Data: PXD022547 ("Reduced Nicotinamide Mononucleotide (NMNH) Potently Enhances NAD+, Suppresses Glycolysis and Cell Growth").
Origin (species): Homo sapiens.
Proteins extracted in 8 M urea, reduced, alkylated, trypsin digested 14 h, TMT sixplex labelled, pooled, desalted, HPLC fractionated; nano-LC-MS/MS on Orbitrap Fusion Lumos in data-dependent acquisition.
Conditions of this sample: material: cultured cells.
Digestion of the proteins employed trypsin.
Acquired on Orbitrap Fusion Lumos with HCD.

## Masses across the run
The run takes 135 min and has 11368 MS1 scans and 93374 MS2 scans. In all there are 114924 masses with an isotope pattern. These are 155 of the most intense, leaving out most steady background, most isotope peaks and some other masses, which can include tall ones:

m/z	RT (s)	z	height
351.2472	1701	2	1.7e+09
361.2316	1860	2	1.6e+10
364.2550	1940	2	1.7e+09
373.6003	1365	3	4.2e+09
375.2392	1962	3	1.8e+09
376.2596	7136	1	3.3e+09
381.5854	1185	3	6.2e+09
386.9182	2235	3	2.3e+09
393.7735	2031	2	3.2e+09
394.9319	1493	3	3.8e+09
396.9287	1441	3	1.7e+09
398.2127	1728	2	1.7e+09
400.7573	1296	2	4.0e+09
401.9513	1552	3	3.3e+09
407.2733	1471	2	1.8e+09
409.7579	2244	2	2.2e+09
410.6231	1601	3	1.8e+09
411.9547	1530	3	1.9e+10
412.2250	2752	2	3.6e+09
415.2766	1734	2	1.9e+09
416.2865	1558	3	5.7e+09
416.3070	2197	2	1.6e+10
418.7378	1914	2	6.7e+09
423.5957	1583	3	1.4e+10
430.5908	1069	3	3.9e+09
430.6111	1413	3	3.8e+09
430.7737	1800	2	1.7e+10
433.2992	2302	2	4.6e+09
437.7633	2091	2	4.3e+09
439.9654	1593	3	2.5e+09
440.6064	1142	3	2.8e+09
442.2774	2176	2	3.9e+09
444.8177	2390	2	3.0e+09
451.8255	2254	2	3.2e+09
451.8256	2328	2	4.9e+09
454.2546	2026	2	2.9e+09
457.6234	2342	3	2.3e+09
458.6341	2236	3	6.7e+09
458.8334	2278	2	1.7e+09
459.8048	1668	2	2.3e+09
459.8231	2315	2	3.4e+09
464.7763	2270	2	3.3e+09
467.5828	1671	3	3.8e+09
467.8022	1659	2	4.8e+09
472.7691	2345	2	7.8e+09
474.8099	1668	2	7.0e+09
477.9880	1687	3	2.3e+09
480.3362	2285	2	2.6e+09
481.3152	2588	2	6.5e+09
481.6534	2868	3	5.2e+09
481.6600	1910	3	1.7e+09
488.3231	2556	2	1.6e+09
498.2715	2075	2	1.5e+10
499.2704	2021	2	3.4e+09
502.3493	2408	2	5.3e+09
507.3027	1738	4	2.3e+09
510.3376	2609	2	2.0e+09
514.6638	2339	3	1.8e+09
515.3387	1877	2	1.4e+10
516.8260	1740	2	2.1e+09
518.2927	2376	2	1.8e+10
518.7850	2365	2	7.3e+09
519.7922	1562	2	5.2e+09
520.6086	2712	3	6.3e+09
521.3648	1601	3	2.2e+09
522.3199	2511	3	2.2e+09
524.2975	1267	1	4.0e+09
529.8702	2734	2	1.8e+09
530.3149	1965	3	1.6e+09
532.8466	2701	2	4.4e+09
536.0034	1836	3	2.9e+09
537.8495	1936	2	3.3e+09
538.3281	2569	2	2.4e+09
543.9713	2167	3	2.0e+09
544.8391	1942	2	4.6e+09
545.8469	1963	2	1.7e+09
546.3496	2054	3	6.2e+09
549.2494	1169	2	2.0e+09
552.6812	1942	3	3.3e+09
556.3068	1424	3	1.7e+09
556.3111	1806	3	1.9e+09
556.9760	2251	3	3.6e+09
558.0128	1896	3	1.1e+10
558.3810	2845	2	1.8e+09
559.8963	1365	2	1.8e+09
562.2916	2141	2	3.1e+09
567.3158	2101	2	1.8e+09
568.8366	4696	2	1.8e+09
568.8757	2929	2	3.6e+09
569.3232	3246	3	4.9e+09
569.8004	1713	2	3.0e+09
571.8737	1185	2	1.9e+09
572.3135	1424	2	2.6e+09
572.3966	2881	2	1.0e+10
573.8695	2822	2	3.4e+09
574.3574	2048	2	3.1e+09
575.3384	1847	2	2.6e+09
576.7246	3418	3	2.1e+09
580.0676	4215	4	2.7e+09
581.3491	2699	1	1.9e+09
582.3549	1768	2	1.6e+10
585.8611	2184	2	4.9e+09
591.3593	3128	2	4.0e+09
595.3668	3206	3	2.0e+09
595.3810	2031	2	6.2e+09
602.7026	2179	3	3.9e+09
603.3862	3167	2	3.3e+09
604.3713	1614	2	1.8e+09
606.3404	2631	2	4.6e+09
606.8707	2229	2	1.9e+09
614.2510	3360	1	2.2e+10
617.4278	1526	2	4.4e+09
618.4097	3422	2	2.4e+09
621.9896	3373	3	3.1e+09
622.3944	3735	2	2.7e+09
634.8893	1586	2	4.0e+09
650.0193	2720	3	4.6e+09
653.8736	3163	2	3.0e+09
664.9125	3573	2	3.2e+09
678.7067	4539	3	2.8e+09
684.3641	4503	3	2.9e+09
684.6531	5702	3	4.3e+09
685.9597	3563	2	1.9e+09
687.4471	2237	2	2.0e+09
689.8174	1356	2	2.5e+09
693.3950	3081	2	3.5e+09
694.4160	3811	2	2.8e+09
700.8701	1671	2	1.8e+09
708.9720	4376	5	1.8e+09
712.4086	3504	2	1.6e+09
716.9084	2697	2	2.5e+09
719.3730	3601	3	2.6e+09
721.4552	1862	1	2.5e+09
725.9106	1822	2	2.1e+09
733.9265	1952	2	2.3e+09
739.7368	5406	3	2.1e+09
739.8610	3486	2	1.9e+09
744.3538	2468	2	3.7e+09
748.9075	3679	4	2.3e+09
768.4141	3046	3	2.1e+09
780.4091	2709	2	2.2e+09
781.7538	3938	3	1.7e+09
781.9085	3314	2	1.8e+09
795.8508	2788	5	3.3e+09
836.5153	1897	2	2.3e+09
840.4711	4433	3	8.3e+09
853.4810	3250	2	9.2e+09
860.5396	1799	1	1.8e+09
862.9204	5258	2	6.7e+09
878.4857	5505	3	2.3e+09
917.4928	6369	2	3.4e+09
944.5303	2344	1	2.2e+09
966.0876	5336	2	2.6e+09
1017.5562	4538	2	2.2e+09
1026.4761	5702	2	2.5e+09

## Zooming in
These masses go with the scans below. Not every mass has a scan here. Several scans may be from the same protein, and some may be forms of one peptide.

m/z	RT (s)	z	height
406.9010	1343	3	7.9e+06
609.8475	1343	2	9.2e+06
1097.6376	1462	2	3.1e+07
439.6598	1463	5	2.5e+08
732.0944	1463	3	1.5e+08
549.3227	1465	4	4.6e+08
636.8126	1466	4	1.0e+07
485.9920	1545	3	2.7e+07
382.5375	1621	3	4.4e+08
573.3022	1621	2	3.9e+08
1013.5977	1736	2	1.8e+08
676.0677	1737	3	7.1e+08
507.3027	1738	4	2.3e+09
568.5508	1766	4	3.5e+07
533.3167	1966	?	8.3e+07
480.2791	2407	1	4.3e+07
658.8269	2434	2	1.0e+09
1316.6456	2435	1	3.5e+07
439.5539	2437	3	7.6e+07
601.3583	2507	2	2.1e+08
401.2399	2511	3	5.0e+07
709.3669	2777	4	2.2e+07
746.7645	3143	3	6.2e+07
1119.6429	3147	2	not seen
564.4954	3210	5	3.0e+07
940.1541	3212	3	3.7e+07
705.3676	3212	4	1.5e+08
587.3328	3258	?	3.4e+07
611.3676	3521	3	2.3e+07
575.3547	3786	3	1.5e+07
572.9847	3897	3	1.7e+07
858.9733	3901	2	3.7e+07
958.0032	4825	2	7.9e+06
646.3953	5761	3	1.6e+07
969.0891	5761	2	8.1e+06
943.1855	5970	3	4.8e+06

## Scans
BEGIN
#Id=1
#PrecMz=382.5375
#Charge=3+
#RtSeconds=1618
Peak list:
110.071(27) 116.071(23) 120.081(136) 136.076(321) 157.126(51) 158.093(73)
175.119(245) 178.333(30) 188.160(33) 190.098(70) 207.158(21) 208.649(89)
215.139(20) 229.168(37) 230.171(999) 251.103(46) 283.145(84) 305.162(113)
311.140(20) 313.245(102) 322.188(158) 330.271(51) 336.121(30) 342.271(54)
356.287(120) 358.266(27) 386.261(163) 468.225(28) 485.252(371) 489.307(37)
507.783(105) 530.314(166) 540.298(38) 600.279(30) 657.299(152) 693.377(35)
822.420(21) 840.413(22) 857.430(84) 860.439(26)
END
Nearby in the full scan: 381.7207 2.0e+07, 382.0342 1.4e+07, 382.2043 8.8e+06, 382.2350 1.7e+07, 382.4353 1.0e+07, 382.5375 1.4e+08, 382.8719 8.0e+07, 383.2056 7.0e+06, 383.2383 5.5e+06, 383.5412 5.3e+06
Peak identities:
- 175.119: y1 +R
- 322.188: y2 +F
- 485.252: y3 +Y
- 600.279: y4 +D
- 657.299: y5 +G
- 507.783: y6^2 +K(+229.16)
- 489.307: b2 +MK(+229.16)
- 158.093: y1-NH3
- 305.162: y2-NH3
- 468.225: y3-NH3
- 283.145: int YF-CO
- 311.140: int YF
- 336.121: int GDY
- 530.314: int K(+229.16)GD
- 693.377: int K(+229.16)GDY
- 120.081: imm F
- 136.076: imm Y
- 230.171: whole tag
Call: MK(+229.16)GDYFR, 0.99

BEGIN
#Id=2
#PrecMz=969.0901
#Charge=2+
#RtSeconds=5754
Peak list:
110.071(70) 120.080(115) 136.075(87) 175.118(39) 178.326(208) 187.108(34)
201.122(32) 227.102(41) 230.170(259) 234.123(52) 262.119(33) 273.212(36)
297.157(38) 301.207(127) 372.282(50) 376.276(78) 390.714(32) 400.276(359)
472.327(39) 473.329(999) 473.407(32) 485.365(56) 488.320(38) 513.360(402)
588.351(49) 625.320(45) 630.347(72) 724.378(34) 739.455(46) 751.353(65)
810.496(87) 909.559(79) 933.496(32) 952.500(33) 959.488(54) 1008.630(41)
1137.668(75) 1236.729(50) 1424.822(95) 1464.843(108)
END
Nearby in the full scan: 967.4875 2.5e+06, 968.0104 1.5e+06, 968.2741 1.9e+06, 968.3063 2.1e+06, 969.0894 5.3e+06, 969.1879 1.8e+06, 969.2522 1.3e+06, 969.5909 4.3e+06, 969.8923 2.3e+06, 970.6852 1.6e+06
Peak identities:
- 376.276: y1 +K(+229.16)
- 473.329: y2 +P
- 588.351: y3 +D
- 1424.822: y11
- 301.207: b1 +(+229.16)-A
- 400.276: b2 +V
- 513.360: b3 +I
- 739.455: b5 +PE
- 810.496: b6 +A
- 909.559: b7 +V
- 1008.630: b8 +V
- 1137.668: b9 +E
- 1236.729: b10 +V
- 1464.843: b12 +LD
- 273.212: a1
- 372.282: a2
- 485.365: a3
- 227.102: int PE
- 625.320: int PEAVVE
- 230.170: whole tag
Call: (+229.16)-AVIPEAVVEVLDPK(+229.16), 0.99

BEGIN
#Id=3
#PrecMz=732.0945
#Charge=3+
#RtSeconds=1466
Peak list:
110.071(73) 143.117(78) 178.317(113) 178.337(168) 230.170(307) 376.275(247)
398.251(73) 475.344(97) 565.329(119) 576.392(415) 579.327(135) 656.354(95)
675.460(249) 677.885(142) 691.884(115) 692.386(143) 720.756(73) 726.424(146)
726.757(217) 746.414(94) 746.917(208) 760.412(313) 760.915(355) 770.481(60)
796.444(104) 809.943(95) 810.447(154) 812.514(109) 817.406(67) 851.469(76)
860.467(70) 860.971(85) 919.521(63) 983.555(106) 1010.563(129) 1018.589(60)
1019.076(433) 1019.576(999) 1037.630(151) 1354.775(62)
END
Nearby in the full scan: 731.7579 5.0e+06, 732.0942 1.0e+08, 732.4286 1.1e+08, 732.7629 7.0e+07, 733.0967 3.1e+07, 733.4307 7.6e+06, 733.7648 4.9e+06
Peak identities:
- 376.275: y1 +K(+229.16)
- 475.344: y2 +V
- 576.392: y3 +T
- 675.460: y4 +V
- 812.514: y5 +H
- 1037.630: y8 +PGA
- 398.251: b4
- 579.327: b9^2
- 691.884: b12^2 +PGA
- 760.412: b13^2 +H
- 809.943: b14^2 +V
- 860.467: b15^2 +T
- 851.469: b15-H2O^2
- 143.117: a2
- 726.424: p-NH3^3
- 110.071: imm H
- 230.170: whole tag
- 692.386: b12^2 M+1
- 726.757: p-NH3^3 M+1
- 760.915: b13^2 M+1
- 810.447: b14^2 M+1
- 860.971: b15^2 M+1
Call: AVAREESGK(+229.16)PGAHVTVK(+229.16), 0.99

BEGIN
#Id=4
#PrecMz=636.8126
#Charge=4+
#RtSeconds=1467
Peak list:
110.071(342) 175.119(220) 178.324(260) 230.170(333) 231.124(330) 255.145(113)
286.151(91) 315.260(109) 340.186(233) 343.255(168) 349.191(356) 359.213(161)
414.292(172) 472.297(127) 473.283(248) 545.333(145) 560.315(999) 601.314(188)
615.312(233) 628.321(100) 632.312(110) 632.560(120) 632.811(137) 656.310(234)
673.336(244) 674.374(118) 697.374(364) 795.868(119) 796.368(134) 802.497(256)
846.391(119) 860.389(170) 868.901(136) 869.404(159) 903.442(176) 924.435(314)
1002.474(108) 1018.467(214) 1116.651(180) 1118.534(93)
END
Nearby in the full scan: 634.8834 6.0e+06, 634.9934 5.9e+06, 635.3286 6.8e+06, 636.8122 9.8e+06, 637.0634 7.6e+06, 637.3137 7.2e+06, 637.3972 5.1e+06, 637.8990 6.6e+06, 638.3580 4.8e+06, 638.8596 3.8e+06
Peak identities:
- 175.119: y1 +R
- 473.283: y4 +AVQ
- 560.315: y5 +S
- 697.374: y6 +H
- 349.191: y6^2
- 924.435: b14^2
- 286.151: y2-NH3
- 340.186: y6-H2O^2
- 632.312: p-H2O^4
- 632.560: p-NH3^4
- 110.071: imm H
- 230.170: whole tag
- 632.811: p-NH3^4 M+1
Call: IAMENDDGRTEEEK(+229.16)HSAVQR, 0.60; or other, 0.40

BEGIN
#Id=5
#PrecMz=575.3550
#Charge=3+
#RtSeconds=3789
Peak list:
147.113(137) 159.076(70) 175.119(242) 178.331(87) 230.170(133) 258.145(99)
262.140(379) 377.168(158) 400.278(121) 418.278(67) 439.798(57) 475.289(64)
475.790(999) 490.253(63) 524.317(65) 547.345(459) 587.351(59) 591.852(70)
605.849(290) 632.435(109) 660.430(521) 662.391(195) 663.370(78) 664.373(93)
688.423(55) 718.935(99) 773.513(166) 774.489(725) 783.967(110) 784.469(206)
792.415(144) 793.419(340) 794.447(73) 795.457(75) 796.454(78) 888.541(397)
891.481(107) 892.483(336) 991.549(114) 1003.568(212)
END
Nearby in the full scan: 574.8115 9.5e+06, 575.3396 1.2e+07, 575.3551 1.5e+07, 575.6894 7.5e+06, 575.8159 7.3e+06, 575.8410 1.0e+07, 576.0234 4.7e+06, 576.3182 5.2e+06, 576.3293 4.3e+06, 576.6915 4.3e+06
Peak identities:
- 175.119: y1 +R
- 774.489: y6
- 418.278: b3^2 +(+229.16)-K(+229.16)TF
- 475.790: b4^2 +D
- 524.317: b5^2 +P
- 605.849: b6^2 +Y
- 662.391: b7^2 +I
- 718.935: b8^2 +I
- 230.170: whole tag
Call: (+229.16)-K(+229.16)TFDPYIIIR, 0.99

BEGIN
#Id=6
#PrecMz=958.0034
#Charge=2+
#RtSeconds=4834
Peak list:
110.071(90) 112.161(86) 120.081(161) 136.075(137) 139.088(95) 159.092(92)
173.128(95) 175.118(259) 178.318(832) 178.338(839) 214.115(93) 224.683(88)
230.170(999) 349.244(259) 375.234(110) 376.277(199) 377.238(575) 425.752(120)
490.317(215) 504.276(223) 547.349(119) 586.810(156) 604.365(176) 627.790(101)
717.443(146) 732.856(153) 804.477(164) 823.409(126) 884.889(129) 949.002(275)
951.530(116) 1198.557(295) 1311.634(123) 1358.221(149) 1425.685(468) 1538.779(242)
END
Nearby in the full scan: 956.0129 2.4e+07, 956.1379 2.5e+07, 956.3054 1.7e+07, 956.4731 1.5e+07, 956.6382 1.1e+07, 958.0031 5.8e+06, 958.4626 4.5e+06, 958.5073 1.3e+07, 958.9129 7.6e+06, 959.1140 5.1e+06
Peak identities:
- 175.118: y1 +R
- 375.234: y3 +SL
- 504.276: y4 +E
- 1198.557: y10
- 1311.634: y11 +L
- 1425.685: y13 +GG
- 1538.779: y14 +I
- 377.238: b1 +(+229.16)-F
- 490.317: b2 +I
- 547.349: b3 +G
- 604.365: b4 +G
- 717.443: b5 +L
- 804.477: b6 +S
- 349.244: a1
- 949.002: p-H2O^2
- 120.081: imm F
- 230.170: whole tag
Call: (+229.16)-FIGGLSFETTEESLR, 0.99

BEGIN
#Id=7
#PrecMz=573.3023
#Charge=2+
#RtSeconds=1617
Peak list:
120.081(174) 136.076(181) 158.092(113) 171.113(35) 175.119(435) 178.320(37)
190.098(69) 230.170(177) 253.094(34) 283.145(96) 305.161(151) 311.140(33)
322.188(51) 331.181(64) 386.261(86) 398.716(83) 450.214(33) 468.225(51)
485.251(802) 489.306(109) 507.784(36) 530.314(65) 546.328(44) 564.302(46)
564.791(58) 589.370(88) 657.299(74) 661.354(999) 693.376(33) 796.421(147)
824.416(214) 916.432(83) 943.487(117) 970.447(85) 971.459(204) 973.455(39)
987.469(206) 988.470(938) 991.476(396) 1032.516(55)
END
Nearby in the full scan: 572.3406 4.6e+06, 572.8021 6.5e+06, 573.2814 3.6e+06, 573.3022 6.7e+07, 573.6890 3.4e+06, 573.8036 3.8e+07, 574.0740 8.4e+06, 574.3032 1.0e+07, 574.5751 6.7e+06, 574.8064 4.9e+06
Same neutral mass as scan 1, at another charge and at about the same time. Recurring here: scan 1's b2, y1, y2, y3, y5 and y6^2.
Peak identities:
- 175.119: y1 +R
- 322.188: y2 +F
- 485.251: y3 +Y
- 657.299: y5 +GD
- 507.784: y6^2 +K(+229.16)
- 489.306: b2 +MK(+229.16)
- 546.328: b3 +G
- 661.354: b4 +D
- 331.181: b4^2
- 824.416: b5 +Y
- 158.092: y1-NH3
- 305.161: y2-NH3
- 468.225: y3-NH3
- 796.421: a5
- 564.302: p-H2O^2
- 564.791: p-NH3^2
- 283.145: int YF-CO
- 311.140: int YF
- 530.314: int K(+229.16)GD
- 693.376: int K(+229.16)GDY
- 120.081: imm F
- 136.076: imm Y
- 230.170: whole tag
Call: MK(+229.16)GDYFR, 0.99

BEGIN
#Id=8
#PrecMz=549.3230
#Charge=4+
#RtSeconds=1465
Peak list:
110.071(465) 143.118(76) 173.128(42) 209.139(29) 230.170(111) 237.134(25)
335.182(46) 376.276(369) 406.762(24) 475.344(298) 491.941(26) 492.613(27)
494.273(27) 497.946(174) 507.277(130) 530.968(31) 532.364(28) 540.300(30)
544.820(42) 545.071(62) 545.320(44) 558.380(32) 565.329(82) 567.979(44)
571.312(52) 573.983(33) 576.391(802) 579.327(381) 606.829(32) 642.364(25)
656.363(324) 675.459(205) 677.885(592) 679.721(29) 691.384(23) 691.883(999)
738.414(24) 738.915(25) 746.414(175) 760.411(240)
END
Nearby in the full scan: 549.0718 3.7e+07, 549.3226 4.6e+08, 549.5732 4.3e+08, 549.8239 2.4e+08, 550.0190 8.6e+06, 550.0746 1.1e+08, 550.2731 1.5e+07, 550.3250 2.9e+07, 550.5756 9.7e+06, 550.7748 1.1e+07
Same neutral mass as scan 3, in a different charge state and at about the same time. Recurring here: scan 3's b9^2, b12^2, b13^2, y1, y2, y3 and y4.
Peak identities:
- 376.276: y1 +K(+229.16)
- 475.344: y2 +V
- 576.391: y3 +T
- 675.459: y4 +V
- 406.762: y5^2 +H
- 579.327: b9^2
- 656.363: b11^2 +PG
- 691.883: b12^2 +A
- 760.411: b13^2 +H
- 507.277: b13^3
- 540.300: b14^3 +V
- 573.983: b15^3 +T
- 558.380: y3-H2O
- 143.118: a2
- 544.820: p-H2O^4
- 545.071: p-NH3^4
- 209.139: int HV-CO
- 237.134: int HV
- 110.071: imm H
- 230.170: whole tag
- 545.320: p-NH3^4 M+1
Call: AVAREESGK(+229.16)PGAHVTVK(+229.16), 0.90

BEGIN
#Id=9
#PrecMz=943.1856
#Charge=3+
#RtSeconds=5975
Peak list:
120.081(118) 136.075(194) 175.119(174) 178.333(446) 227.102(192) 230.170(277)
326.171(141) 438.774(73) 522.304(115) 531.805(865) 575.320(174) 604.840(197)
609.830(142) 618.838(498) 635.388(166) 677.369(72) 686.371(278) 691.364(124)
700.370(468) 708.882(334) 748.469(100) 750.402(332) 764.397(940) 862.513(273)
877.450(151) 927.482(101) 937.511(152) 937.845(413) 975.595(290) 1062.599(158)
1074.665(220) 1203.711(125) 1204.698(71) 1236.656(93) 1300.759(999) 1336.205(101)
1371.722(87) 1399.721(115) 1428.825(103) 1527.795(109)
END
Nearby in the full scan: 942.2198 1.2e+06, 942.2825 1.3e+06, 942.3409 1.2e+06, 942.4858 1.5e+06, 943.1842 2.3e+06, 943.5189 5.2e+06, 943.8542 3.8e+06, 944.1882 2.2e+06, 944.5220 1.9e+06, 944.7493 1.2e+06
Peak identities:
- 175.119: y1 +R
- 522.304: y4 +SFL
- 635.388: y5 +L
- 748.469: y6 +I
- 862.513: y7 +N
- 975.595: y8 +L
- 1074.665: y9 +V
- 1203.711: y10 +E
- 1300.759: y11 +P
- 1428.825: y12 +Q
- 438.774: b4^2
- 1062.599: b6 +AD
- 531.805: b6^2
- 575.320: b7^2 +S
- 1236.656: b8 +S
- 618.838: b8^2
- 1399.721: b9 +Y
- 700.370: b9^2
- 1527.795: b10 +Q
- 764.397: b10^2
- 877.450: b12^2 +PE
- 609.830: b8-H2O^2
- 691.364: b9-H2O^2
- 937.511: p-NH3^3
- 227.102: int PE
- 326.171: int PEV
- 120.081: imm F
- 136.075: imm Y
- 230.170: whole tag
- 937.845: p-NH3^3 M+1
Call: (+229.16)-GK(+229.16)TMADSSYQPEVLNILSFLR, 0.99

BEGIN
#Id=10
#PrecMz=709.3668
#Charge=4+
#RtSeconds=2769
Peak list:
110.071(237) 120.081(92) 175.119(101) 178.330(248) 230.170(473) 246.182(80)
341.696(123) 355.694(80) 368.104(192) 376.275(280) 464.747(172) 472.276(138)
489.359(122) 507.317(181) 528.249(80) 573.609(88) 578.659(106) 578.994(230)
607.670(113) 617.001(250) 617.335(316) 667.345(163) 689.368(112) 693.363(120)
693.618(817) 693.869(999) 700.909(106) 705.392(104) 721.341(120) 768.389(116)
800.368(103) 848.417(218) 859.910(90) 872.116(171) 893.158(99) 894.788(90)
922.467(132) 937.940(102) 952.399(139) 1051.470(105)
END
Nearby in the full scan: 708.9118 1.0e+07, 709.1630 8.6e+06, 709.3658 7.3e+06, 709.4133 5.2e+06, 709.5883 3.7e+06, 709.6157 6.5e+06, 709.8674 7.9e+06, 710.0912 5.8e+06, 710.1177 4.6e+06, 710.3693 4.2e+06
Peak identities:
- 376.275: y1 +K(+229.16)
- 507.317: y2 +M
- 667.345: y3 +C(+57.02)
- 768.389: y4 +T
- 578.659: b11^3
- 617.001: b12^3 +D
- 922.467: y6-CH4SO
- 693.363: p-CH4SO^4
- 230.170: whole tag
- 617.335: b12^3 M+1
Call: (+229.16)-AK(+229.16)LAEQAERYDDM(+15.99)ATC(+57.02)MK(+229.16), 0.90

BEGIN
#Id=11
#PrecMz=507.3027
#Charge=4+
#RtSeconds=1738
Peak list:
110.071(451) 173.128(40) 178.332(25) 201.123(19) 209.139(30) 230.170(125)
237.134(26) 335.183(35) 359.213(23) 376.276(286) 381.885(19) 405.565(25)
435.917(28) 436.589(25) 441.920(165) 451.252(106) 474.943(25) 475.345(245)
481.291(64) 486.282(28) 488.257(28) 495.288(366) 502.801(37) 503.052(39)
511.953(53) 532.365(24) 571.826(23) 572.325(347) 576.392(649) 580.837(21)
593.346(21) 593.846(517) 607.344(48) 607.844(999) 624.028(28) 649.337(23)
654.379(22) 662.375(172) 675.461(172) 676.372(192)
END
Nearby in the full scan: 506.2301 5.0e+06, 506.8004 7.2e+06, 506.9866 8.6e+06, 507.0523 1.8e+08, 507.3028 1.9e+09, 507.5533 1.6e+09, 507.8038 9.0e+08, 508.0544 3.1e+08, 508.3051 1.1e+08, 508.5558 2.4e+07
Compared with scan 3, this peptide measures about 168.08 Da lighter. The peaks in common include that scan's y1, y2, y3 and y4. Shifted by that mass, divided by the ion's charge: that scan's b9^2 to 495.288 (b5^2 here), b12^2 to 607.844 (b8^2 here), b13^2 to 676.372 (b9^2 here).
Peak identities:
- 376.276: y1 +K(+229.16)
- 475.345: y2 +V
- 576.392: y3 +T
- 675.461: y4 +V
- 359.213: b1 +(+229.16)-E
- 488.257: b2 +E
- 495.288: b5^2 +SGK(+229.16)
- 572.325: b7^2 +PG
- 607.844: b8^2 +A
- 676.372: b9^2 +H
- 451.252: b9^3
- 486.282: b5-H2O^2
- 502.801: p-H2O^4
- 503.052: p-NH3^4
- 173.128: int VT-CO
- 201.123: int VT
- 209.139: int HV-CO
- 237.134: int HV
- 110.071: imm H
- 230.170: whole tag
Call: (+229.16)-EESGK(+229.16)PGAHVTVK(+229.16), 0.99

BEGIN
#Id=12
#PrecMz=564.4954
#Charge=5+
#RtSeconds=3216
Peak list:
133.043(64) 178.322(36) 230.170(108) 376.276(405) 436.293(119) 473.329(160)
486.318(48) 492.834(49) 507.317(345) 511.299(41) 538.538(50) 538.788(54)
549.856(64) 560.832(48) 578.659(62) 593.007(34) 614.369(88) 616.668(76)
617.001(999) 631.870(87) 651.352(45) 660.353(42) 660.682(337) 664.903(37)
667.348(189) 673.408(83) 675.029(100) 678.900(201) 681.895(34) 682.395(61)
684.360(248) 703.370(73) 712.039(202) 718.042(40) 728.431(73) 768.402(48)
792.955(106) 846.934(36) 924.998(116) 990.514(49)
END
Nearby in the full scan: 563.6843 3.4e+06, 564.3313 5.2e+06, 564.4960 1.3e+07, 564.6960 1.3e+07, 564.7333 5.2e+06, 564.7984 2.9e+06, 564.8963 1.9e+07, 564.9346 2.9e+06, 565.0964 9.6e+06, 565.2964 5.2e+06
Relative to scan 10, this peptide measures about 16.00 Da lighter. The peaks in common include that scan's b11^3, b12^3, y1, y2, y3 and y4.
Peak identities:
- 376.276: y1 +K(+229.16)
- 507.317: y2 +M
- 667.348: y3 +C(+57.02)
- 768.402: y4 +T
- 486.318: b5^2
- 578.659: b11^3
- 924.998: b12^2 +D
- 617.001: b12^3
- 990.514: b13^2 +M
- 660.682: b13^3
- 684.360: b14^3 +A
- 718.042: b15^3 +T
- 133.043: imm C(cam)
- 230.170: whole tag
Call: (+229.16)-AK(+229.16)LAEQAERYDDMATC(+57.02)MK(+229.16), 0.99

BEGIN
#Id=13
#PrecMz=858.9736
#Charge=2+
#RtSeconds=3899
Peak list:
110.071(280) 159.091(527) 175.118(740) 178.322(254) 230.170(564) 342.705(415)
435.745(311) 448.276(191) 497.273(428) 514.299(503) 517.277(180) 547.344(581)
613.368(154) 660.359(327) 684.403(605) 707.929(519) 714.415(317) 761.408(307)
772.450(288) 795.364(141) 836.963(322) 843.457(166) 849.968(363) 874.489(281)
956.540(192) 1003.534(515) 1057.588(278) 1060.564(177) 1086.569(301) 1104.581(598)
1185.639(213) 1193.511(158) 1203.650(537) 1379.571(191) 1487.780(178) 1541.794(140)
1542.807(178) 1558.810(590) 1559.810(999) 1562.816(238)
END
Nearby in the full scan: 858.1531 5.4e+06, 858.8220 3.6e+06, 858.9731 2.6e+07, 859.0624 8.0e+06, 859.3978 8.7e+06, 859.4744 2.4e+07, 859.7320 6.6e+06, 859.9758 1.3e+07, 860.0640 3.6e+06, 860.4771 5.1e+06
Peak identities:
- 175.118: y1 +R
- 514.299: y4 +PLE
- 613.368: y5 +V
- 714.415: y6 +T
- 843.457: y7 +E
- 956.540: y8 +L
- 1057.588: y9 +T
- 707.929: y10^2 +K(+229.16)
- 772.450: y11^2 +E
- 660.359: b3 +(+42.01)-MEK(+229.16)
- 761.408: b4 +T
- 874.489: b5 +L
- 1003.534: b6 +E
- 1104.581: b7 +T
- 1203.650: b8 +V
- 497.273: y4-NH3
- 1086.569: b7-H2O
- 1185.639: b8-H2O
- 849.968: p-H2O^2
- 230.170: whole tag
Call: (+42.01)-MEK(+229.16)TLETVPLER, 0.99

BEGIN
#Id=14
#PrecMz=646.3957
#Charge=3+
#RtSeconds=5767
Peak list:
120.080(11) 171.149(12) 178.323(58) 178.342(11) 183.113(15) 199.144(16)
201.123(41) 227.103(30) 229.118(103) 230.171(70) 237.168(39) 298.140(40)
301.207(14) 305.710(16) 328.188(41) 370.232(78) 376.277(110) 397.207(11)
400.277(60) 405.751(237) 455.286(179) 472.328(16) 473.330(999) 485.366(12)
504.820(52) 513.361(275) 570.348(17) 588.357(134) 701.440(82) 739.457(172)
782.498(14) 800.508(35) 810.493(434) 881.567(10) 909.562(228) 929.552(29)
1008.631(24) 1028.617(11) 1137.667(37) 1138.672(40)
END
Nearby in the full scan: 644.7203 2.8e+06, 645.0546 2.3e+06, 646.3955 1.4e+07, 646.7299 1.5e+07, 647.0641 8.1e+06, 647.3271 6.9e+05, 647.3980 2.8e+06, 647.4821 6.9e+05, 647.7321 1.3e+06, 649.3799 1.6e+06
Same neutral mass as scan 2, at another charge and at about the same time. Recurring here: scan 2's b5, b6, b7, b8, b9, y1, y2 and y3.
Peak identities:
- 376.277: y1 +K(+229.16)
- 473.330: y2 +P
- 237.168: y2^2
- 588.357: y3 +D
- 701.440: y4 +L
- 800.508: y5 +V
- 929.552: y6 +E
- 1028.617: y7 +V
- 301.207: b1 +(+229.16)-A
- 400.277: b2 +V
- 513.361: b3 +I
- 739.457: b5 +PE
- 810.493: b6 +A
- 909.562: b7 +V
- 1008.631: b8 +V
- 1137.667: b9 +E
- 570.348: y3-H2O
- 782.498: y5-H2O
- 485.366: a3
- 881.567: a7
- 171.149: int VV-CO
- 199.144: int VV
- 201.123: int VE-CO
- 227.103: int PE
- 229.118: int VE
- 298.140: int PEA
- 328.188: int VVE
- 397.207: int PEAV
- 230.171: whole tag
- 1138.672: b9 M+1
Call: (+229.16)-AVIPEAVVEVLDPK(+229.16), 0.99

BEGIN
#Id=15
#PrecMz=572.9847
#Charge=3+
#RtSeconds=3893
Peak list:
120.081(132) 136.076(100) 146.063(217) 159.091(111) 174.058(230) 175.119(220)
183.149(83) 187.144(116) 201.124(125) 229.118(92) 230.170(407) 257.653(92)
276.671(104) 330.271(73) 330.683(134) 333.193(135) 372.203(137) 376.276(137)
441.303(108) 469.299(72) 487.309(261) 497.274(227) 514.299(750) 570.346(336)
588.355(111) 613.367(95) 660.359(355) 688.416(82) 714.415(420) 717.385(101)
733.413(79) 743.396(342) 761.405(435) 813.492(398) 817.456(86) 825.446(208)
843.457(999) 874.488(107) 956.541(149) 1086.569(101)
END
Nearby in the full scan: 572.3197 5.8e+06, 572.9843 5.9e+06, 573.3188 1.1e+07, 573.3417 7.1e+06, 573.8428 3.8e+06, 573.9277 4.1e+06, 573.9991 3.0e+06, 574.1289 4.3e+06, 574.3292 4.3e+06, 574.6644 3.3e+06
Same neutral mass as scan 13, at another charge and at about the same time. Recurring here: that scan's b4, b5, y1, y4, y5, y6, y7 and y8.
Peak identities:
- 175.119: y1 +R
- 514.299: y4 +PLE
- 257.653: y4^2
- 613.367: y5 +V
- 714.415: y6 +T
- 843.457: y7 +E
- 956.541: y8 +L
- 174.058: b1 +(+42.01)-M
- 660.359: b3 +EK(+229.16)
- 330.683: b3^2
- 761.405: b4 +T
- 874.488: b5 +L
- 497.274: y4-NH3
- 825.446: y7-H2O
- 743.396: b4-H2O
- 372.203: b4-H2O^2
- 1086.569: b7-H2O
- 146.063: a1
- 733.413: a4
- 201.124: int TV
- 469.299: int EK(+229.16)-H2O
- 487.309: int EK(+229.16)
- 570.346: int EK(+229.16)T-H2O
- 588.355: int EK(+229.16)T
- 230.170: whole tag
Call: (+42.01)-MEK(+229.16)TLETVPLER, 0.99

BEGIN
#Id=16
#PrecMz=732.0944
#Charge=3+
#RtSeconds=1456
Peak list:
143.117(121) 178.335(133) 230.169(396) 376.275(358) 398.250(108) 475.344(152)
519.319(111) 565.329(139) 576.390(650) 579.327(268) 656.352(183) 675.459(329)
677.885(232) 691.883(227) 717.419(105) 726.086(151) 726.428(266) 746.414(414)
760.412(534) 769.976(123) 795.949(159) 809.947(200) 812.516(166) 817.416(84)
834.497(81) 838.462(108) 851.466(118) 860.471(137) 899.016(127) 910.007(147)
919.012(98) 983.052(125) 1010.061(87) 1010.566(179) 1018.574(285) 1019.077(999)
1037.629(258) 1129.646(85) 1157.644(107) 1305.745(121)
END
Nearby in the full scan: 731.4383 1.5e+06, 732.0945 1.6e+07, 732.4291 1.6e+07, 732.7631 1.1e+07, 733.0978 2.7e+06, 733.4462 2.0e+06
Same precursor as scan 3 and at about the same time. Recurring here: scan 3's b14^2, b15^2, y1, y2, y3, y4, y5 and y8.
Peak identities:
- 376.275: y1 +K(+229.16)
- 475.344: y2 +V
- 576.390: y3 +T
- 675.459: y4 +V
- 812.516: y5 +H
- 1037.629: y8 +PGA
- 519.319: y8^2
- 769.976: y11^2 +SGK(+229.16)
- 834.497: y12^2 +E
- 899.016: y13^2 +E
- 398.250: b4
- 1157.644: b9
- 579.327: b9^2
- 691.883: b12^2 +PGA
- 760.412: b13^2 +H
- 809.947: b14^2 +V
- 860.471: b15^2 +T
- 910.007: b16^2 +V
- 851.466: b15-H2O^2
- 143.117: a2
- 1129.646: a9
- 726.086: p-H2O^3
- 230.169: whole tag
Call: AVAREESGK(+229.16)PGAHVTVK(+229.16), 0.99

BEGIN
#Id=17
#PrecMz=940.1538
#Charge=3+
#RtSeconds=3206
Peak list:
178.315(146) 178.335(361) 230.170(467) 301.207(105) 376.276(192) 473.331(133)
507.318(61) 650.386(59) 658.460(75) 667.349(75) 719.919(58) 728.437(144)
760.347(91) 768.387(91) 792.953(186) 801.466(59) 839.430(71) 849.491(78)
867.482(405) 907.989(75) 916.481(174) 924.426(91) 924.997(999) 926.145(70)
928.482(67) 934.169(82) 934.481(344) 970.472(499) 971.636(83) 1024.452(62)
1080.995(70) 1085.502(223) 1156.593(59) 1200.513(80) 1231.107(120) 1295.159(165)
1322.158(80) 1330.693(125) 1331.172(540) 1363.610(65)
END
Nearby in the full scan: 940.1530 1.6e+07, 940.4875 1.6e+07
Same neutral mass as scan 12, in a different charge state and at about the same time. Shared peaks include that scan's b12^2, y1, y2, y3 and y4.
Peak identities:
- 376.276: y1 +K(+229.16)
- 507.318: y2 +M
- 667.349: y3 +C(+57.02)
- 768.387: y4 +T
- 839.430: y5 +A
- 970.472: y6 +M
- 1085.502: y7 +D
- 1200.513: y8 +D
- 1363.610: y9 +Y
- 760.347: y10^2 +R
- 924.426: y13^2 +QAE
- 1024.452: y15^2 +AE
- 1080.995: y16^2 +L
- 301.207: b1 +(+229.16)-A
- 658.460: b2 +K(+229.16)
- 971.636: b5 +LAE
- 650.386: b8^2 +QAE
- 728.437: b9^2 +R
- 867.482: b11^2 +YD
- 924.997: b12^2 +D
- 1156.593: b16^2
- 719.919: b9-NH3^2
- 801.466: b10-NH3^2
- 916.481: b12-NH3^2
- 934.169: p-H2O^3
- 934.481: p-NH3^3
- 230.170: whole tag
Call: (+229.16)-AK(+229.16)LAEQAERYDDMATC(+57.02)MK(+229.16), 0.99

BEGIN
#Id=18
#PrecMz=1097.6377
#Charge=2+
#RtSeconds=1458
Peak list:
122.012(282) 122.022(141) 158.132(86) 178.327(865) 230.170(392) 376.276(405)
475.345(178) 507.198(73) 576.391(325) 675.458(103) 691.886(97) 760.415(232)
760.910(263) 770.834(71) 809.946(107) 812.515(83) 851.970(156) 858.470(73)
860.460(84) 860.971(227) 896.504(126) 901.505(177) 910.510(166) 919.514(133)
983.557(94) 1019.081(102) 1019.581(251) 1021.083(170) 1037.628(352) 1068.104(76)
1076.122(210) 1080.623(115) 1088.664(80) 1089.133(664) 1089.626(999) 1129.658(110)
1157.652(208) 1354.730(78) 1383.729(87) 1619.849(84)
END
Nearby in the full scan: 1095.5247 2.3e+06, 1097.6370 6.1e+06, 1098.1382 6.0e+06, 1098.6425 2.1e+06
Same neutral mass as scan 16, in a different charge state and at about the same time. The peaks in common include scan 16's b14^2, b15^2, y1, y2, y3, y4, y5 and y8.
Peak identities:
- 376.276: y1 +K(+229.16)
- 475.345: y2 +V
- 576.391: y3 +T
- 675.458: y4 +V
- 812.515: y5 +H
- 1037.628: y8 +PGA
- 1157.652: b9
- 691.886: b12^2 +PGA
- 760.415: b13^2 +H
- 809.946: b14^2 +V
- 860.460: b15^2 +T
- 851.970: b15-NH3^2
- 901.505: b16-NH3^2
- 1129.658: a9
- 1089.133: p-NH3^2
- 230.170: whole tag
- 760.910: b13^2 M+1
- 1089.626: p-NH3^2 M+1
Call: AVAREESGK(+229.16)PGAHVTVK(+229.16), 0.90

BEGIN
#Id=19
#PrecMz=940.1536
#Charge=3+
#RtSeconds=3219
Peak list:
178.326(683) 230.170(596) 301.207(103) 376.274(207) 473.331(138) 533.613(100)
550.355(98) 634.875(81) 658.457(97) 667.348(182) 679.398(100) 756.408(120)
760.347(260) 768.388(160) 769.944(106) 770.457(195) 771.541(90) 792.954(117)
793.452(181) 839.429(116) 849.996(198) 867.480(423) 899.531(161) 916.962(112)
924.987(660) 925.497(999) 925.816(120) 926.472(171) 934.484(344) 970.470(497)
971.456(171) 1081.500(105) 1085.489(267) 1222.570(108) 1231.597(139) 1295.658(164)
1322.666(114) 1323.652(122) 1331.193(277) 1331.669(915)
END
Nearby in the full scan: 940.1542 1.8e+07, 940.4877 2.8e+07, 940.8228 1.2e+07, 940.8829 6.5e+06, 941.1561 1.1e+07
Same precursor as scan 17 and at about the same time. Recurring here: that scan's b12^2, y1, y3, y4, y5, y6, y7 and y10^2.
Peak identities:
- 376.274: y1 +K(+229.16)
- 667.348: y3 +C(+57.02)M
- 768.388: y4 +T
- 839.429: y5 +A
- 970.470: y6 +M
- 1085.489: y7 +D
- 760.347: y10^2 +RYD
- 301.207: b1 +(+229.16)-A
- 658.457: b2 +K(+229.16)
- 771.541: b3 +L
- 550.355: b6^2 +AEQ
- 867.480: b11^2
- 924.987: b12^2 +D
- 934.484: p-NH3^3
- 230.170: whole tag
Call: (+229.16)-AK(+229.16)LAEQAERYDDMATC(+57.02)MK(+229.16), 0.99

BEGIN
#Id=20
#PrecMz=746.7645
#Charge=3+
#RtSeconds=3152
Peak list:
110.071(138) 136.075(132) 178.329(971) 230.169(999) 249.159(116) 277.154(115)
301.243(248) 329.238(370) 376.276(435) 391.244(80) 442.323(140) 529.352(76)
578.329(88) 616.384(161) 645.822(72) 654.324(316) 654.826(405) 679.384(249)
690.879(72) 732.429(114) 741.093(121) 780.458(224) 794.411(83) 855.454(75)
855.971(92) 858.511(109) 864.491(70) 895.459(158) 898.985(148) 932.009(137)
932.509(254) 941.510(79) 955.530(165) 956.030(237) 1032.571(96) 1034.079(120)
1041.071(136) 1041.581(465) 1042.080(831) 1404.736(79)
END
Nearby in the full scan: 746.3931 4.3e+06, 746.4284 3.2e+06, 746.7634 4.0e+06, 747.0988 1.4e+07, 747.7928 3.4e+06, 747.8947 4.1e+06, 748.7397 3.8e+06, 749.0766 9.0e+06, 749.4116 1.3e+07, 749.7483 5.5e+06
Peak identities:
- 376.276: y1 +K(+229.16)
- 578.329: y3 +SD
- 679.384: y4 +T
- 794.411: y5 +D
- 895.459: y6 +T
- 690.879: y8^2 +QK(+229.16)
- 855.454: y11^2 +SIE
- 898.985: y12^2 +S
- 955.530: y13^2 +I
- 329.238: b1 +(+229.16)-V
- 442.323: b2 +I
- 529.352: b3 +S
- 616.384: b4 +S
- 858.511: b6 +IE
- 780.458: b10^2
- 932.009: b13^2 +TSD
- 301.243: a1
- 741.093: p-NH3^3
- 230.169: whole tag
- 932.509: b13^2 M+1
- 956.030: y13^2 M+1
Call: (+229.16)-VISSIEQK(+229.16)TDTSDK(+229.16), 0.99

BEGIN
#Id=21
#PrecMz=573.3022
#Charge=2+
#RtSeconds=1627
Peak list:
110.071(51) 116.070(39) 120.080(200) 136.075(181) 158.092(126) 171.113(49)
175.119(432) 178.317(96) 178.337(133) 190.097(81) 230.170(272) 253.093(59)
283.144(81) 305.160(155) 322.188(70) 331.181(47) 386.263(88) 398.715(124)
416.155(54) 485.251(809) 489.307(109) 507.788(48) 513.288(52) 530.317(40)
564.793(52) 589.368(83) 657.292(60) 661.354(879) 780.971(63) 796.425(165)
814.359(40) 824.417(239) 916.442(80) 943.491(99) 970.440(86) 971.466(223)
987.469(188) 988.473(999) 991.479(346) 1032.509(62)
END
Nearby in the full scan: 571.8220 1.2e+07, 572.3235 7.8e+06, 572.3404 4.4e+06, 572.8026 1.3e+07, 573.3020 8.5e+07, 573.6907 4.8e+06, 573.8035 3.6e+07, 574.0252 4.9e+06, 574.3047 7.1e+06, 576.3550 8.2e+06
The same precursor as scan 7 and at about the same time. Recurring here: scan 7's b4, b4^2, b5, y1, y2, y3, y5 and y6^2.
Peak identities:
- 175.119: y1 +R
- 322.188: y2 +F
- 485.251: y3 +Y
- 657.292: y5 +GD
- 507.788: y6^2 +K(+229.16)
- 489.307: b2 +MK(+229.16)
- 661.354: b4 +GD
- 331.181: b4^2
- 824.417: b5 +Y
- 158.092: y1-NH3
- 305.160: y2-NH3
- 796.425: a5
- 564.793: p-NH3^2
- 530.317: int K(+229.16)GD
- 120.080: imm F
- 136.075: imm Y
- 230.170: whole tag
Call: MK(+229.16)GDYFR, 0.95

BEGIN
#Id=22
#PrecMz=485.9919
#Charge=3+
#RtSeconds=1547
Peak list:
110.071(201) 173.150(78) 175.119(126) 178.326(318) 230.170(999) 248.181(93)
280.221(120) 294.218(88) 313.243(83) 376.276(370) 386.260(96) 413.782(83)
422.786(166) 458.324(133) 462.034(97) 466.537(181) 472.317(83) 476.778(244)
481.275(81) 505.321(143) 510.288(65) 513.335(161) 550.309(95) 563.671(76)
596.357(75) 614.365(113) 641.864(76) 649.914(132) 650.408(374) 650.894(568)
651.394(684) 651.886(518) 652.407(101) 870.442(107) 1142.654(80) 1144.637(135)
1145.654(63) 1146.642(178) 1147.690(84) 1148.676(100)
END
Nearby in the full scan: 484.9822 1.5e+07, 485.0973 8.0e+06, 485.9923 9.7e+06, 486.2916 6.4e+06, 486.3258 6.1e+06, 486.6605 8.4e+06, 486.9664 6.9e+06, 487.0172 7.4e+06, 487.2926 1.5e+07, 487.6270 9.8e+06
Peak identities:
- 376.276: y1 +K(+229.16)
- 513.335: y2 +H
- 422.786: b4^2
- 472.317: b5^2 +V
- 413.782: b4-H2O^2
- 110.071: imm H
- 230.170: whole tag
Call: (+229.16)-GK(+229.16)VTVHK(+229.16), 0.90

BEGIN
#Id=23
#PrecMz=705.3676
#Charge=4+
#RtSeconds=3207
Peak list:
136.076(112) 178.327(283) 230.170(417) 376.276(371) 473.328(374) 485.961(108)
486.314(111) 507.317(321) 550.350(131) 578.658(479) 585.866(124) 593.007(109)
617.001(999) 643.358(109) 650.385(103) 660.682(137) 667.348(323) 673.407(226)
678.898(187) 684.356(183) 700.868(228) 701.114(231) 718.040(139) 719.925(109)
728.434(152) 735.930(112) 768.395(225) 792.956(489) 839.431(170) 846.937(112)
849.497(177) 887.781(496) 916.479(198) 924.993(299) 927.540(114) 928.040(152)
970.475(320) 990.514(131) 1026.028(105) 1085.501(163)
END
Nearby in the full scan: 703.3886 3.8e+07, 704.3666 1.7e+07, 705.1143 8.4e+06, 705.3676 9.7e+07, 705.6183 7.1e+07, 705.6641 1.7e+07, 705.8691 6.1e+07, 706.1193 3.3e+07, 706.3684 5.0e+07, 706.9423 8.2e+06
Same neutral mass as scan 12, in a different charge state and at about the same time. Recurring here: scan 12's b13^2, b13^3, b14^3, b15^3, y1, y2, y3 and y4.
Peak identities:
- 376.276: y1 +K(+229.16)
- 507.317: y2 +M
- 667.348: y3 +C(+57.02)
- 768.395: y4 +T
- 839.431: y5 +A
- 970.475: y6 +M
- 1085.501: y7 +D
- 486.314: b5^2
- 550.350: b6^2 +Q
- 585.866: b7^2 +A
- 650.385: b8^2 +E
- 728.434: b9^2 +R
- 485.961: b9^3
- 578.658: b11^3 +YD
- 924.993: b12^2 +D
- 617.001: b12^3
- 990.514: b13^2 +M
- 660.682: b13^3
- 1026.028: b14^2 +A
- 684.356: b14^3
- 718.040: b15^3 +T
- 719.925: b9-NH3^2
- 916.479: b12-NH3^2
- 700.868: p-H2O^4
- 701.114: p-NH3^4
- 136.076: imm Y
- 230.170: whole tag
Call: (+229.16)-AK(+229.16)LAEQAERYDDMATC(+57.02)MK(+229.16), 0.99

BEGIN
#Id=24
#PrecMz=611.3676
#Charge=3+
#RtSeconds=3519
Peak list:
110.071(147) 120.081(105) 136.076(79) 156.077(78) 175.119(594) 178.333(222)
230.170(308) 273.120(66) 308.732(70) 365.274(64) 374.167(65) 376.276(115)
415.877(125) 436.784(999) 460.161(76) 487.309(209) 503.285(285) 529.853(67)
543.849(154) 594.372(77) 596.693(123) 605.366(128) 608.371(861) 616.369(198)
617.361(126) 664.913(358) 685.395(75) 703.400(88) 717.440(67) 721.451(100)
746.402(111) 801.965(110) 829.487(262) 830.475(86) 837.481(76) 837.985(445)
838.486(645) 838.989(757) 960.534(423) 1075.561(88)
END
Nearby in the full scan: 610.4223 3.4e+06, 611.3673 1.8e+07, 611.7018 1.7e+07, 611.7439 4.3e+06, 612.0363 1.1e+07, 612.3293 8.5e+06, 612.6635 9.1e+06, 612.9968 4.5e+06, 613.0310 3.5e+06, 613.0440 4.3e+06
Peak identities:
- 175.119: y1 +R
- 617.361: y5
- 746.402: y6 +E
- 960.534: y8 +TI
- 1075.561: y9 +D
- 436.784: b4^2
- 487.309: b5^2 +T
- 543.849: b6^2 +I
- 608.371: b7^2 +E
- 664.913: b8^2 +I
- 721.451: b9^2 +I
- 829.487: b11^2 +TD
- 273.120: y2-NH3
- 374.167: y3-NH3
- 605.366: p-H2O^3
- 230.170: whole tag
Call: (+229.16)-GK(+229.16)IDTIEIITDR, 0.99

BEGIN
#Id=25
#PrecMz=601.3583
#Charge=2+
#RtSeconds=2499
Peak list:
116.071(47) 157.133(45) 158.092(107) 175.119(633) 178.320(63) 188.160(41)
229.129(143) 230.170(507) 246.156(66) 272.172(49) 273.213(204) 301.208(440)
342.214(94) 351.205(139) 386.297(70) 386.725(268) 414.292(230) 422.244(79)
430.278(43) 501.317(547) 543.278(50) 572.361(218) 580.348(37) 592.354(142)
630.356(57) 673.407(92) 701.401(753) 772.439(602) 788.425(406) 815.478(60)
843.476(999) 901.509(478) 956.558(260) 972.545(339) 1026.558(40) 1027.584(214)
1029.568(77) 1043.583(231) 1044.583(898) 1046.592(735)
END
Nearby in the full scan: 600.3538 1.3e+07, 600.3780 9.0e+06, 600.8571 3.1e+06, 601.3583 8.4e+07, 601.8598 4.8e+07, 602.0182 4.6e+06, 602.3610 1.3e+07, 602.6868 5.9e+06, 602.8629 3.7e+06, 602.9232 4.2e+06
Peak identities:
- 175.119: y1 +R
- 246.156: y2 +A
- 430.278: y4 +AL
- 630.356: y6 +EA
- 788.425: y8 +SA
- 901.509: y9 +L
- 301.208: b1 +(+229.16)-A
- 414.292: b2 +L
- 501.317: b3 +S
- 572.361: b4 +A
- 701.401: b5 +E
- 772.439: b6 +A
- 843.476: b7 +A
- 956.558: b8 +L
- 158.092: y1-NH3
- 229.129: y2-NH3
- 342.214: y3-NH3
- 273.213: a1
- 386.297: a2
- 673.407: a5
- 815.478: a7
- 592.354: p-H2O^2
- 230.170: whole tag
Call: (+229.16)-ALSAEAALAR, 0.99

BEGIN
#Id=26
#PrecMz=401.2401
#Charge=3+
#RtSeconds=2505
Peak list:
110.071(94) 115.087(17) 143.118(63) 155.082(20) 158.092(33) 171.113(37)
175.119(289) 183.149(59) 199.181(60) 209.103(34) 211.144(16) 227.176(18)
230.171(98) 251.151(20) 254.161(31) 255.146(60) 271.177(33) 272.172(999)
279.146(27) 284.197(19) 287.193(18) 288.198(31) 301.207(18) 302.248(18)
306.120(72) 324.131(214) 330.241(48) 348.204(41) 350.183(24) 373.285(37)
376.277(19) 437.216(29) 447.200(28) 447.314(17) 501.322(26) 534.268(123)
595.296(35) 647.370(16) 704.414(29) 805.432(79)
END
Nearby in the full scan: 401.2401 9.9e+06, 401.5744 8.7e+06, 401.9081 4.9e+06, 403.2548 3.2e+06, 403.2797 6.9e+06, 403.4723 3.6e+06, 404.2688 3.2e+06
Peak identities:
- 175.119: y1 +R
- 301.207: b1 +(+229.16)-A
- 501.322: b3 +LS
- 158.092: y1-NH3
- 230.171: whole tag
Call: (+229.16)-ALSAEAALAR, 0.45; or other, 0.55

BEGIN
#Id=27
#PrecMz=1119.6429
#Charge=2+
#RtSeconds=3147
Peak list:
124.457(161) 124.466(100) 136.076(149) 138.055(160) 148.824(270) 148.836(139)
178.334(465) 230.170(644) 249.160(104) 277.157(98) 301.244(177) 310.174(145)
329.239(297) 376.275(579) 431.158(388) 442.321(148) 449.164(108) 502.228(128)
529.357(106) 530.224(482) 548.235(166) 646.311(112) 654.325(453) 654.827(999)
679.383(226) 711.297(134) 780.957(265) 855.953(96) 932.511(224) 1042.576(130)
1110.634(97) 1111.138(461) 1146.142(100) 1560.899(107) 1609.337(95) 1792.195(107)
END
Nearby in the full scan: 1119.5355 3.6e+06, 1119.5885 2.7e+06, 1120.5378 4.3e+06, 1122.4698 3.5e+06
Same neutral mass as scan 20, at another charge and at about the same time. Recurring here: scan 20's b1, b2, b3, y1 and y4.
Peak identities:
- 376.275: y1 +K(+229.16)
- 679.383: y4 +TSD
- 329.239: b1 +(+229.16)-V
- 442.321: b2 +I
- 529.357: b3 +S
- 301.244: a1
- 1110.634: p-H2O^2
- 1111.138: p-NH3^2
- 230.170: whole tag
Call: (+229.16)-VISSIEQK(+229.16)TDTSDK(+229.16), 0.90

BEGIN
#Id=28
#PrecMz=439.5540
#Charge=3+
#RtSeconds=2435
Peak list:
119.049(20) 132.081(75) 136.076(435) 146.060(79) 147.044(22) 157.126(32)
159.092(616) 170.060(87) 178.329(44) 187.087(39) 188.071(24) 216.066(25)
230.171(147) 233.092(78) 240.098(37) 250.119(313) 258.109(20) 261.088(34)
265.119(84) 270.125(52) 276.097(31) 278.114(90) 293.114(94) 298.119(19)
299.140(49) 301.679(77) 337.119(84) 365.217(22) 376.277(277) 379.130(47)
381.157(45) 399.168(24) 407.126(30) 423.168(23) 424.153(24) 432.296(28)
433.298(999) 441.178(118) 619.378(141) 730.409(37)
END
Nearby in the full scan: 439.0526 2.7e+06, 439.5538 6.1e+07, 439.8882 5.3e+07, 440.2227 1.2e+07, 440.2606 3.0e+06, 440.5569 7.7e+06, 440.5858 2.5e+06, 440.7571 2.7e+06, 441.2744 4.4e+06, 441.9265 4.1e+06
Peak identities:
- 376.277: y1 +K(+229.16)
- 433.298: y2 +G
- 619.378: y3 +W
- 278.114: b2 +NY
- 441.178: b3 +Y
- 301.679: y3-NH3^2
- 730.409: y4-NH3
- 261.088: b2-NH3
- 423.168: b3-H2O
- 424.153: b3-NH3
- 250.119: a2
- 240.098: int EQ-H2O
- 258.109: int EQ
- 265.119: int YE-CO
- 293.114: int YE
- 136.076: imm Y
- 159.092: imm W
- 230.171: whole tag
Call: NYYEQWGK(+229.16), 0.99

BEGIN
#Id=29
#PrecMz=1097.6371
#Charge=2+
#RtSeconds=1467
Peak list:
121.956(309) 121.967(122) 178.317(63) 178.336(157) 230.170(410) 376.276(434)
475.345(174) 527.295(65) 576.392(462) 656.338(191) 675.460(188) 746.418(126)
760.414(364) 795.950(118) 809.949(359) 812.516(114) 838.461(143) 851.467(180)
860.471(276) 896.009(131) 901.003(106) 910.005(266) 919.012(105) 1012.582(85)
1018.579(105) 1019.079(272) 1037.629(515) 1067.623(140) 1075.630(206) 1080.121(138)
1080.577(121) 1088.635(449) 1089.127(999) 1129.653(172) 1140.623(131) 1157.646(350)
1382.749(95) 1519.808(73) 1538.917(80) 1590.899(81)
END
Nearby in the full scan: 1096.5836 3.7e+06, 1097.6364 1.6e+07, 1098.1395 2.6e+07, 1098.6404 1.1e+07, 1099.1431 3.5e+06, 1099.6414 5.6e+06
The same precursor as scan 18 and at about the same time. Shared peaks include scan 18's b14^2, b15^2, y1, y2, y3, y4, y5 and y8.
Peak identities:
- 376.276: y1 +K(+229.16)
- 475.345: y2 +V
- 576.392: y3 +T
- 675.460: y4 +V
- 812.516: y5 +H
- 1037.629: y8 +PGA
- 1012.582: y15^2
- 527.295: b5
- 656.338: b6 +E
- 1157.646: b9 +SGK(+229.16)
- 1382.749: b12 +PGA
- 1519.808: b13 +H
- 760.414: b13^2
- 809.949: b14^2 +V
- 860.471: b15^2 +T
- 910.005: b16^2 +V
- 1140.623: b9-NH3
- 851.467: b15-H2O^2
- 901.003: b16-H2O^2
- 1129.653: a9
- 1088.635: p-H2O^2
- 1089.127: p-NH3^2
- 230.170: whole tag
Call: AVAREESGK(+229.16)PGAHVTVK(+229.16), 0.99

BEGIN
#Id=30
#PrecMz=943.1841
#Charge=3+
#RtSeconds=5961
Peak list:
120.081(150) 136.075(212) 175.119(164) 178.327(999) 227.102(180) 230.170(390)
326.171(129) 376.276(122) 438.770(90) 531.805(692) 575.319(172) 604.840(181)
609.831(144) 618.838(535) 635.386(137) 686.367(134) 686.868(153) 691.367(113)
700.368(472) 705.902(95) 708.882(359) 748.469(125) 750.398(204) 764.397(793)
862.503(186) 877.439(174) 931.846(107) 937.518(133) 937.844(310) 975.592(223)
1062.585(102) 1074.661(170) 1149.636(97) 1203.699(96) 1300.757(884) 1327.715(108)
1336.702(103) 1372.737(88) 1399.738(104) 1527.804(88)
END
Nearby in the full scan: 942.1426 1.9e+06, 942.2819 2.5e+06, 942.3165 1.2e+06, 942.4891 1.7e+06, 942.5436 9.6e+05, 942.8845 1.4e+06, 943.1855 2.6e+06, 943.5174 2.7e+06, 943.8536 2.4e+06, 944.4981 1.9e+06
Same precursor as scan 9 and at about the same time. The peaks in common include that scan's y1, y5, y6, y7, y8, y9, y10 and y11.
Peak identities:
- 175.119: y1 +R
- 635.386: y5
- 748.469: y6 +I
- 862.503: y7 +N
- 975.592: y8 +L
- 1074.661: y9 +V
- 1203.699: y10 +E
- 1300.757: y11 +P
- 438.770: b4^2
- 1062.585: b6 +AD
- 531.805: b6^2
- 1149.636: b7 +S
- 575.319: b7^2
- 618.838: b8^2 +S
- 1399.738: b9 +Y
- 700.368: b9^2
- 1527.804: b10 +Q
- 764.397: b10^2
- 877.439: b12^2 +PE
- 705.902: y12-H2O^2
- 609.831: b8-H2O^2
- 691.367: b9-H2O^2
- 937.518: p-NH3^3
- 227.102: int PE
- 326.171: int PEV
- 120.081: imm F
- 136.075: imm Y
- 230.170: whole tag
Call: (+229.16)-GK(+229.16)TMADSSYQPEVLNILSFLR, 0.99

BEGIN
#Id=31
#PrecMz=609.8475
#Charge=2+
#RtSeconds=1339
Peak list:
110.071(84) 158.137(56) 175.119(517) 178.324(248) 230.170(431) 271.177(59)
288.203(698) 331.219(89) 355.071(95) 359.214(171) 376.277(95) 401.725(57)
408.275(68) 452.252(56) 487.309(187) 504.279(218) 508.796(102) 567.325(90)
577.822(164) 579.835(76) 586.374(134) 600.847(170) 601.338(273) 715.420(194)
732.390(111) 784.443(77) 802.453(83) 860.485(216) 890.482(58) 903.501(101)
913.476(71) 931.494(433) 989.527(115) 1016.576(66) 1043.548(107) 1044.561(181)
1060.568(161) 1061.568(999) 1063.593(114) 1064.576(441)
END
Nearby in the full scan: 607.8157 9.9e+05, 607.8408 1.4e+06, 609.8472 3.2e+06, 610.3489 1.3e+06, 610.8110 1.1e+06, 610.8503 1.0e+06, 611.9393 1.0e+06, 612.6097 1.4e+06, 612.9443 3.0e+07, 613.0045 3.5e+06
Peak identities:
- 175.119: y1 +R
- 288.203: y2 +L
- 504.279: y4 +SE
- 732.390: y6 +VE
- 487.309: b2 +EK(+229.16)
- 586.374: b3 +V
- 715.420: b4 +E
- 802.453: b5 +S
- 401.725: b5^2
- 931.494: b6 +E
- 271.177: y2-NH3
- 784.443: b5-H2O
- 913.476: b6-H2O
- 903.501: a6
- 600.847: p-H2O^2
- 601.338: p-NH3^2
- 230.170: whole tag
Call: EK(+229.16)VESELR, 0.99

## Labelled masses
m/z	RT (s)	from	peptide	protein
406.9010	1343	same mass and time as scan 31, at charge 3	EK(+229.16)VESELR	YWHAQ
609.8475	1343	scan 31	EK(+229.16)VESELR	YWHAQ
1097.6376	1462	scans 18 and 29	AVAREESGK(+229.16)PGAHVTVK(+229.16)	HNRNPA2B1
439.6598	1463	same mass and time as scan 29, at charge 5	AVAREESGK(+229.16)PGAHVTVK(+229.16)	HNRNPA2B1
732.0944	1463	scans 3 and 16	AVAREESGK(+229.16)PGAHVTVK(+229.16)	HNRNPA2B1
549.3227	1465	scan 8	AVAREESGK(+229.16)PGAHVTVK(+229.16)	HNRNPA2B1
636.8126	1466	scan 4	IAMENDDGRTEEEK(+229.16)HSAVQR (uncertain)	ATXN2L, if the peptide is right
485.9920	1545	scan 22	(+229.16)-GK(+229.16)VTVHK(+229.16)	PRMT3
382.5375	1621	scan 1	MK(+229.16)GDYFR	YWHAQ (or a close relative)
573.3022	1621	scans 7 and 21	MK(+229.16)GDYFR	YWHAQ (or a close relative)
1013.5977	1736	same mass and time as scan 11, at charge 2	(+229.16)-EESGK(+229.16)PGAHVTVK(+229.16)	HNRNPA2B1
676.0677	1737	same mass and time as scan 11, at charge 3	(+229.16)-EESGK(+229.16)PGAHVTVK(+229.16)	HNRNPA2B1
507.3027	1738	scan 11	(+229.16)-EESGK(+229.16)PGAHVTVK(+229.16)	HNRNPA2B1
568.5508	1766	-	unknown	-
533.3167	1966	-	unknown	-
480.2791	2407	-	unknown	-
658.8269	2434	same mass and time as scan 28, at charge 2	NYYEQWGK(+229.16)	HNRNPA2B1
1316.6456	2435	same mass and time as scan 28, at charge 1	NYYEQWGK(+229.16)	HNRNPA2B1
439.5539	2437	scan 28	NYYEQWGK(+229.16)	HNRNPA2B1
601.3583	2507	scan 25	(+229.16)-ALSAEAALAR	PRMT3
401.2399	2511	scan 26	(+229.16)-ALSAEAALAR (only a guess)	PRMT3, if the peptide is right
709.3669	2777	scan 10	(+229.16)-AK(+229.16)LAEQAERYDDM(+15.99)ATC(+57.02)MK(+229.16)	YWHAQ
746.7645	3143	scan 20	(+229.16)-VISSIEQK(+229.16)TDTSDK(+229.16)	YWHAQ
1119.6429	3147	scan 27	(+229.16)-VISSIEQK(+229.16)TDTSDK(+229.16)	YWHAQ
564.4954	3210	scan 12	(+229.16)-AK(+229.16)LAEQAERYDDMATC(+57.02)MK(+229.16)	YWHAQ
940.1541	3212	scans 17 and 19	(+229.16)-AK(+229.16)LAEQAERYDDMATC(+57.02)MK(+229.16)	YWHAQ
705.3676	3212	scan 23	(+229.16)-AK(+229.16)LAEQAERYDDMATC(+57.02)MK(+229.16)	YWHAQ
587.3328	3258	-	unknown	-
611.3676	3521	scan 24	(+229.16)-GK(+229.16)IDTIEIITDR	HNRNPA2B1
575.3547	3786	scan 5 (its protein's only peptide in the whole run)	(+229.16)-K(+229.16)TFDPYIIIR	KRR1 (rests on one peptide)
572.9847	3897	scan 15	(+42.01)-MEK(+229.16)TLETVPLER	HNRNPA2B1
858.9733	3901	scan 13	(+42.01)-MEK(+229.16)TLETVPLER	HNRNPA2B1
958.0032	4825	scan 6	(+229.16)-FIGGLSFETTEESLR	HNRNPA2B1
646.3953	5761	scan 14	(+229.16)-AVIPEAVVEVLDPK(+229.16)	PRMT3
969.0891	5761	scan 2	(+229.16)-AVIPEAVVEVLDPK(+229.16)	PRMT3
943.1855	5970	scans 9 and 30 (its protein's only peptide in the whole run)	(+229.16)-GK(+229.16)TMADSSYQPEVLNILSFLR	FERMT1 (rests on one peptide)

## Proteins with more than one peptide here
- Scans 1, 7, 10, 12, 17, 19, 20, 21, 23, 27 and 31: 4 peptides of 14-3-3 protein theta (YWHAQ, P27348). These scans cover residues 10-27, 61-74, 84-91 and 121-127 of its 245 residues. 1 of the peptides could also come from a close relative.
- Scans 2, 14, 22 and 25: 3 peptides of Protein arginine N-methyltransferase 3 (PRMT3, O60678). These scans cover residues 169-178, 397-410 and 501-507 of its 531 residues. Scan 26 may belong here too.
- Scans 3, 6, 8, 11, 13, 15, 16, 18, 24, 28 and 29: 6 peptides of Heterogeneous nuclear ribonucleoproteins A2/B1 (HNRNPA2B1, P22626). These scans cover residues 1-12, 24-46, 96-112 and 136-147 of its 353 residues.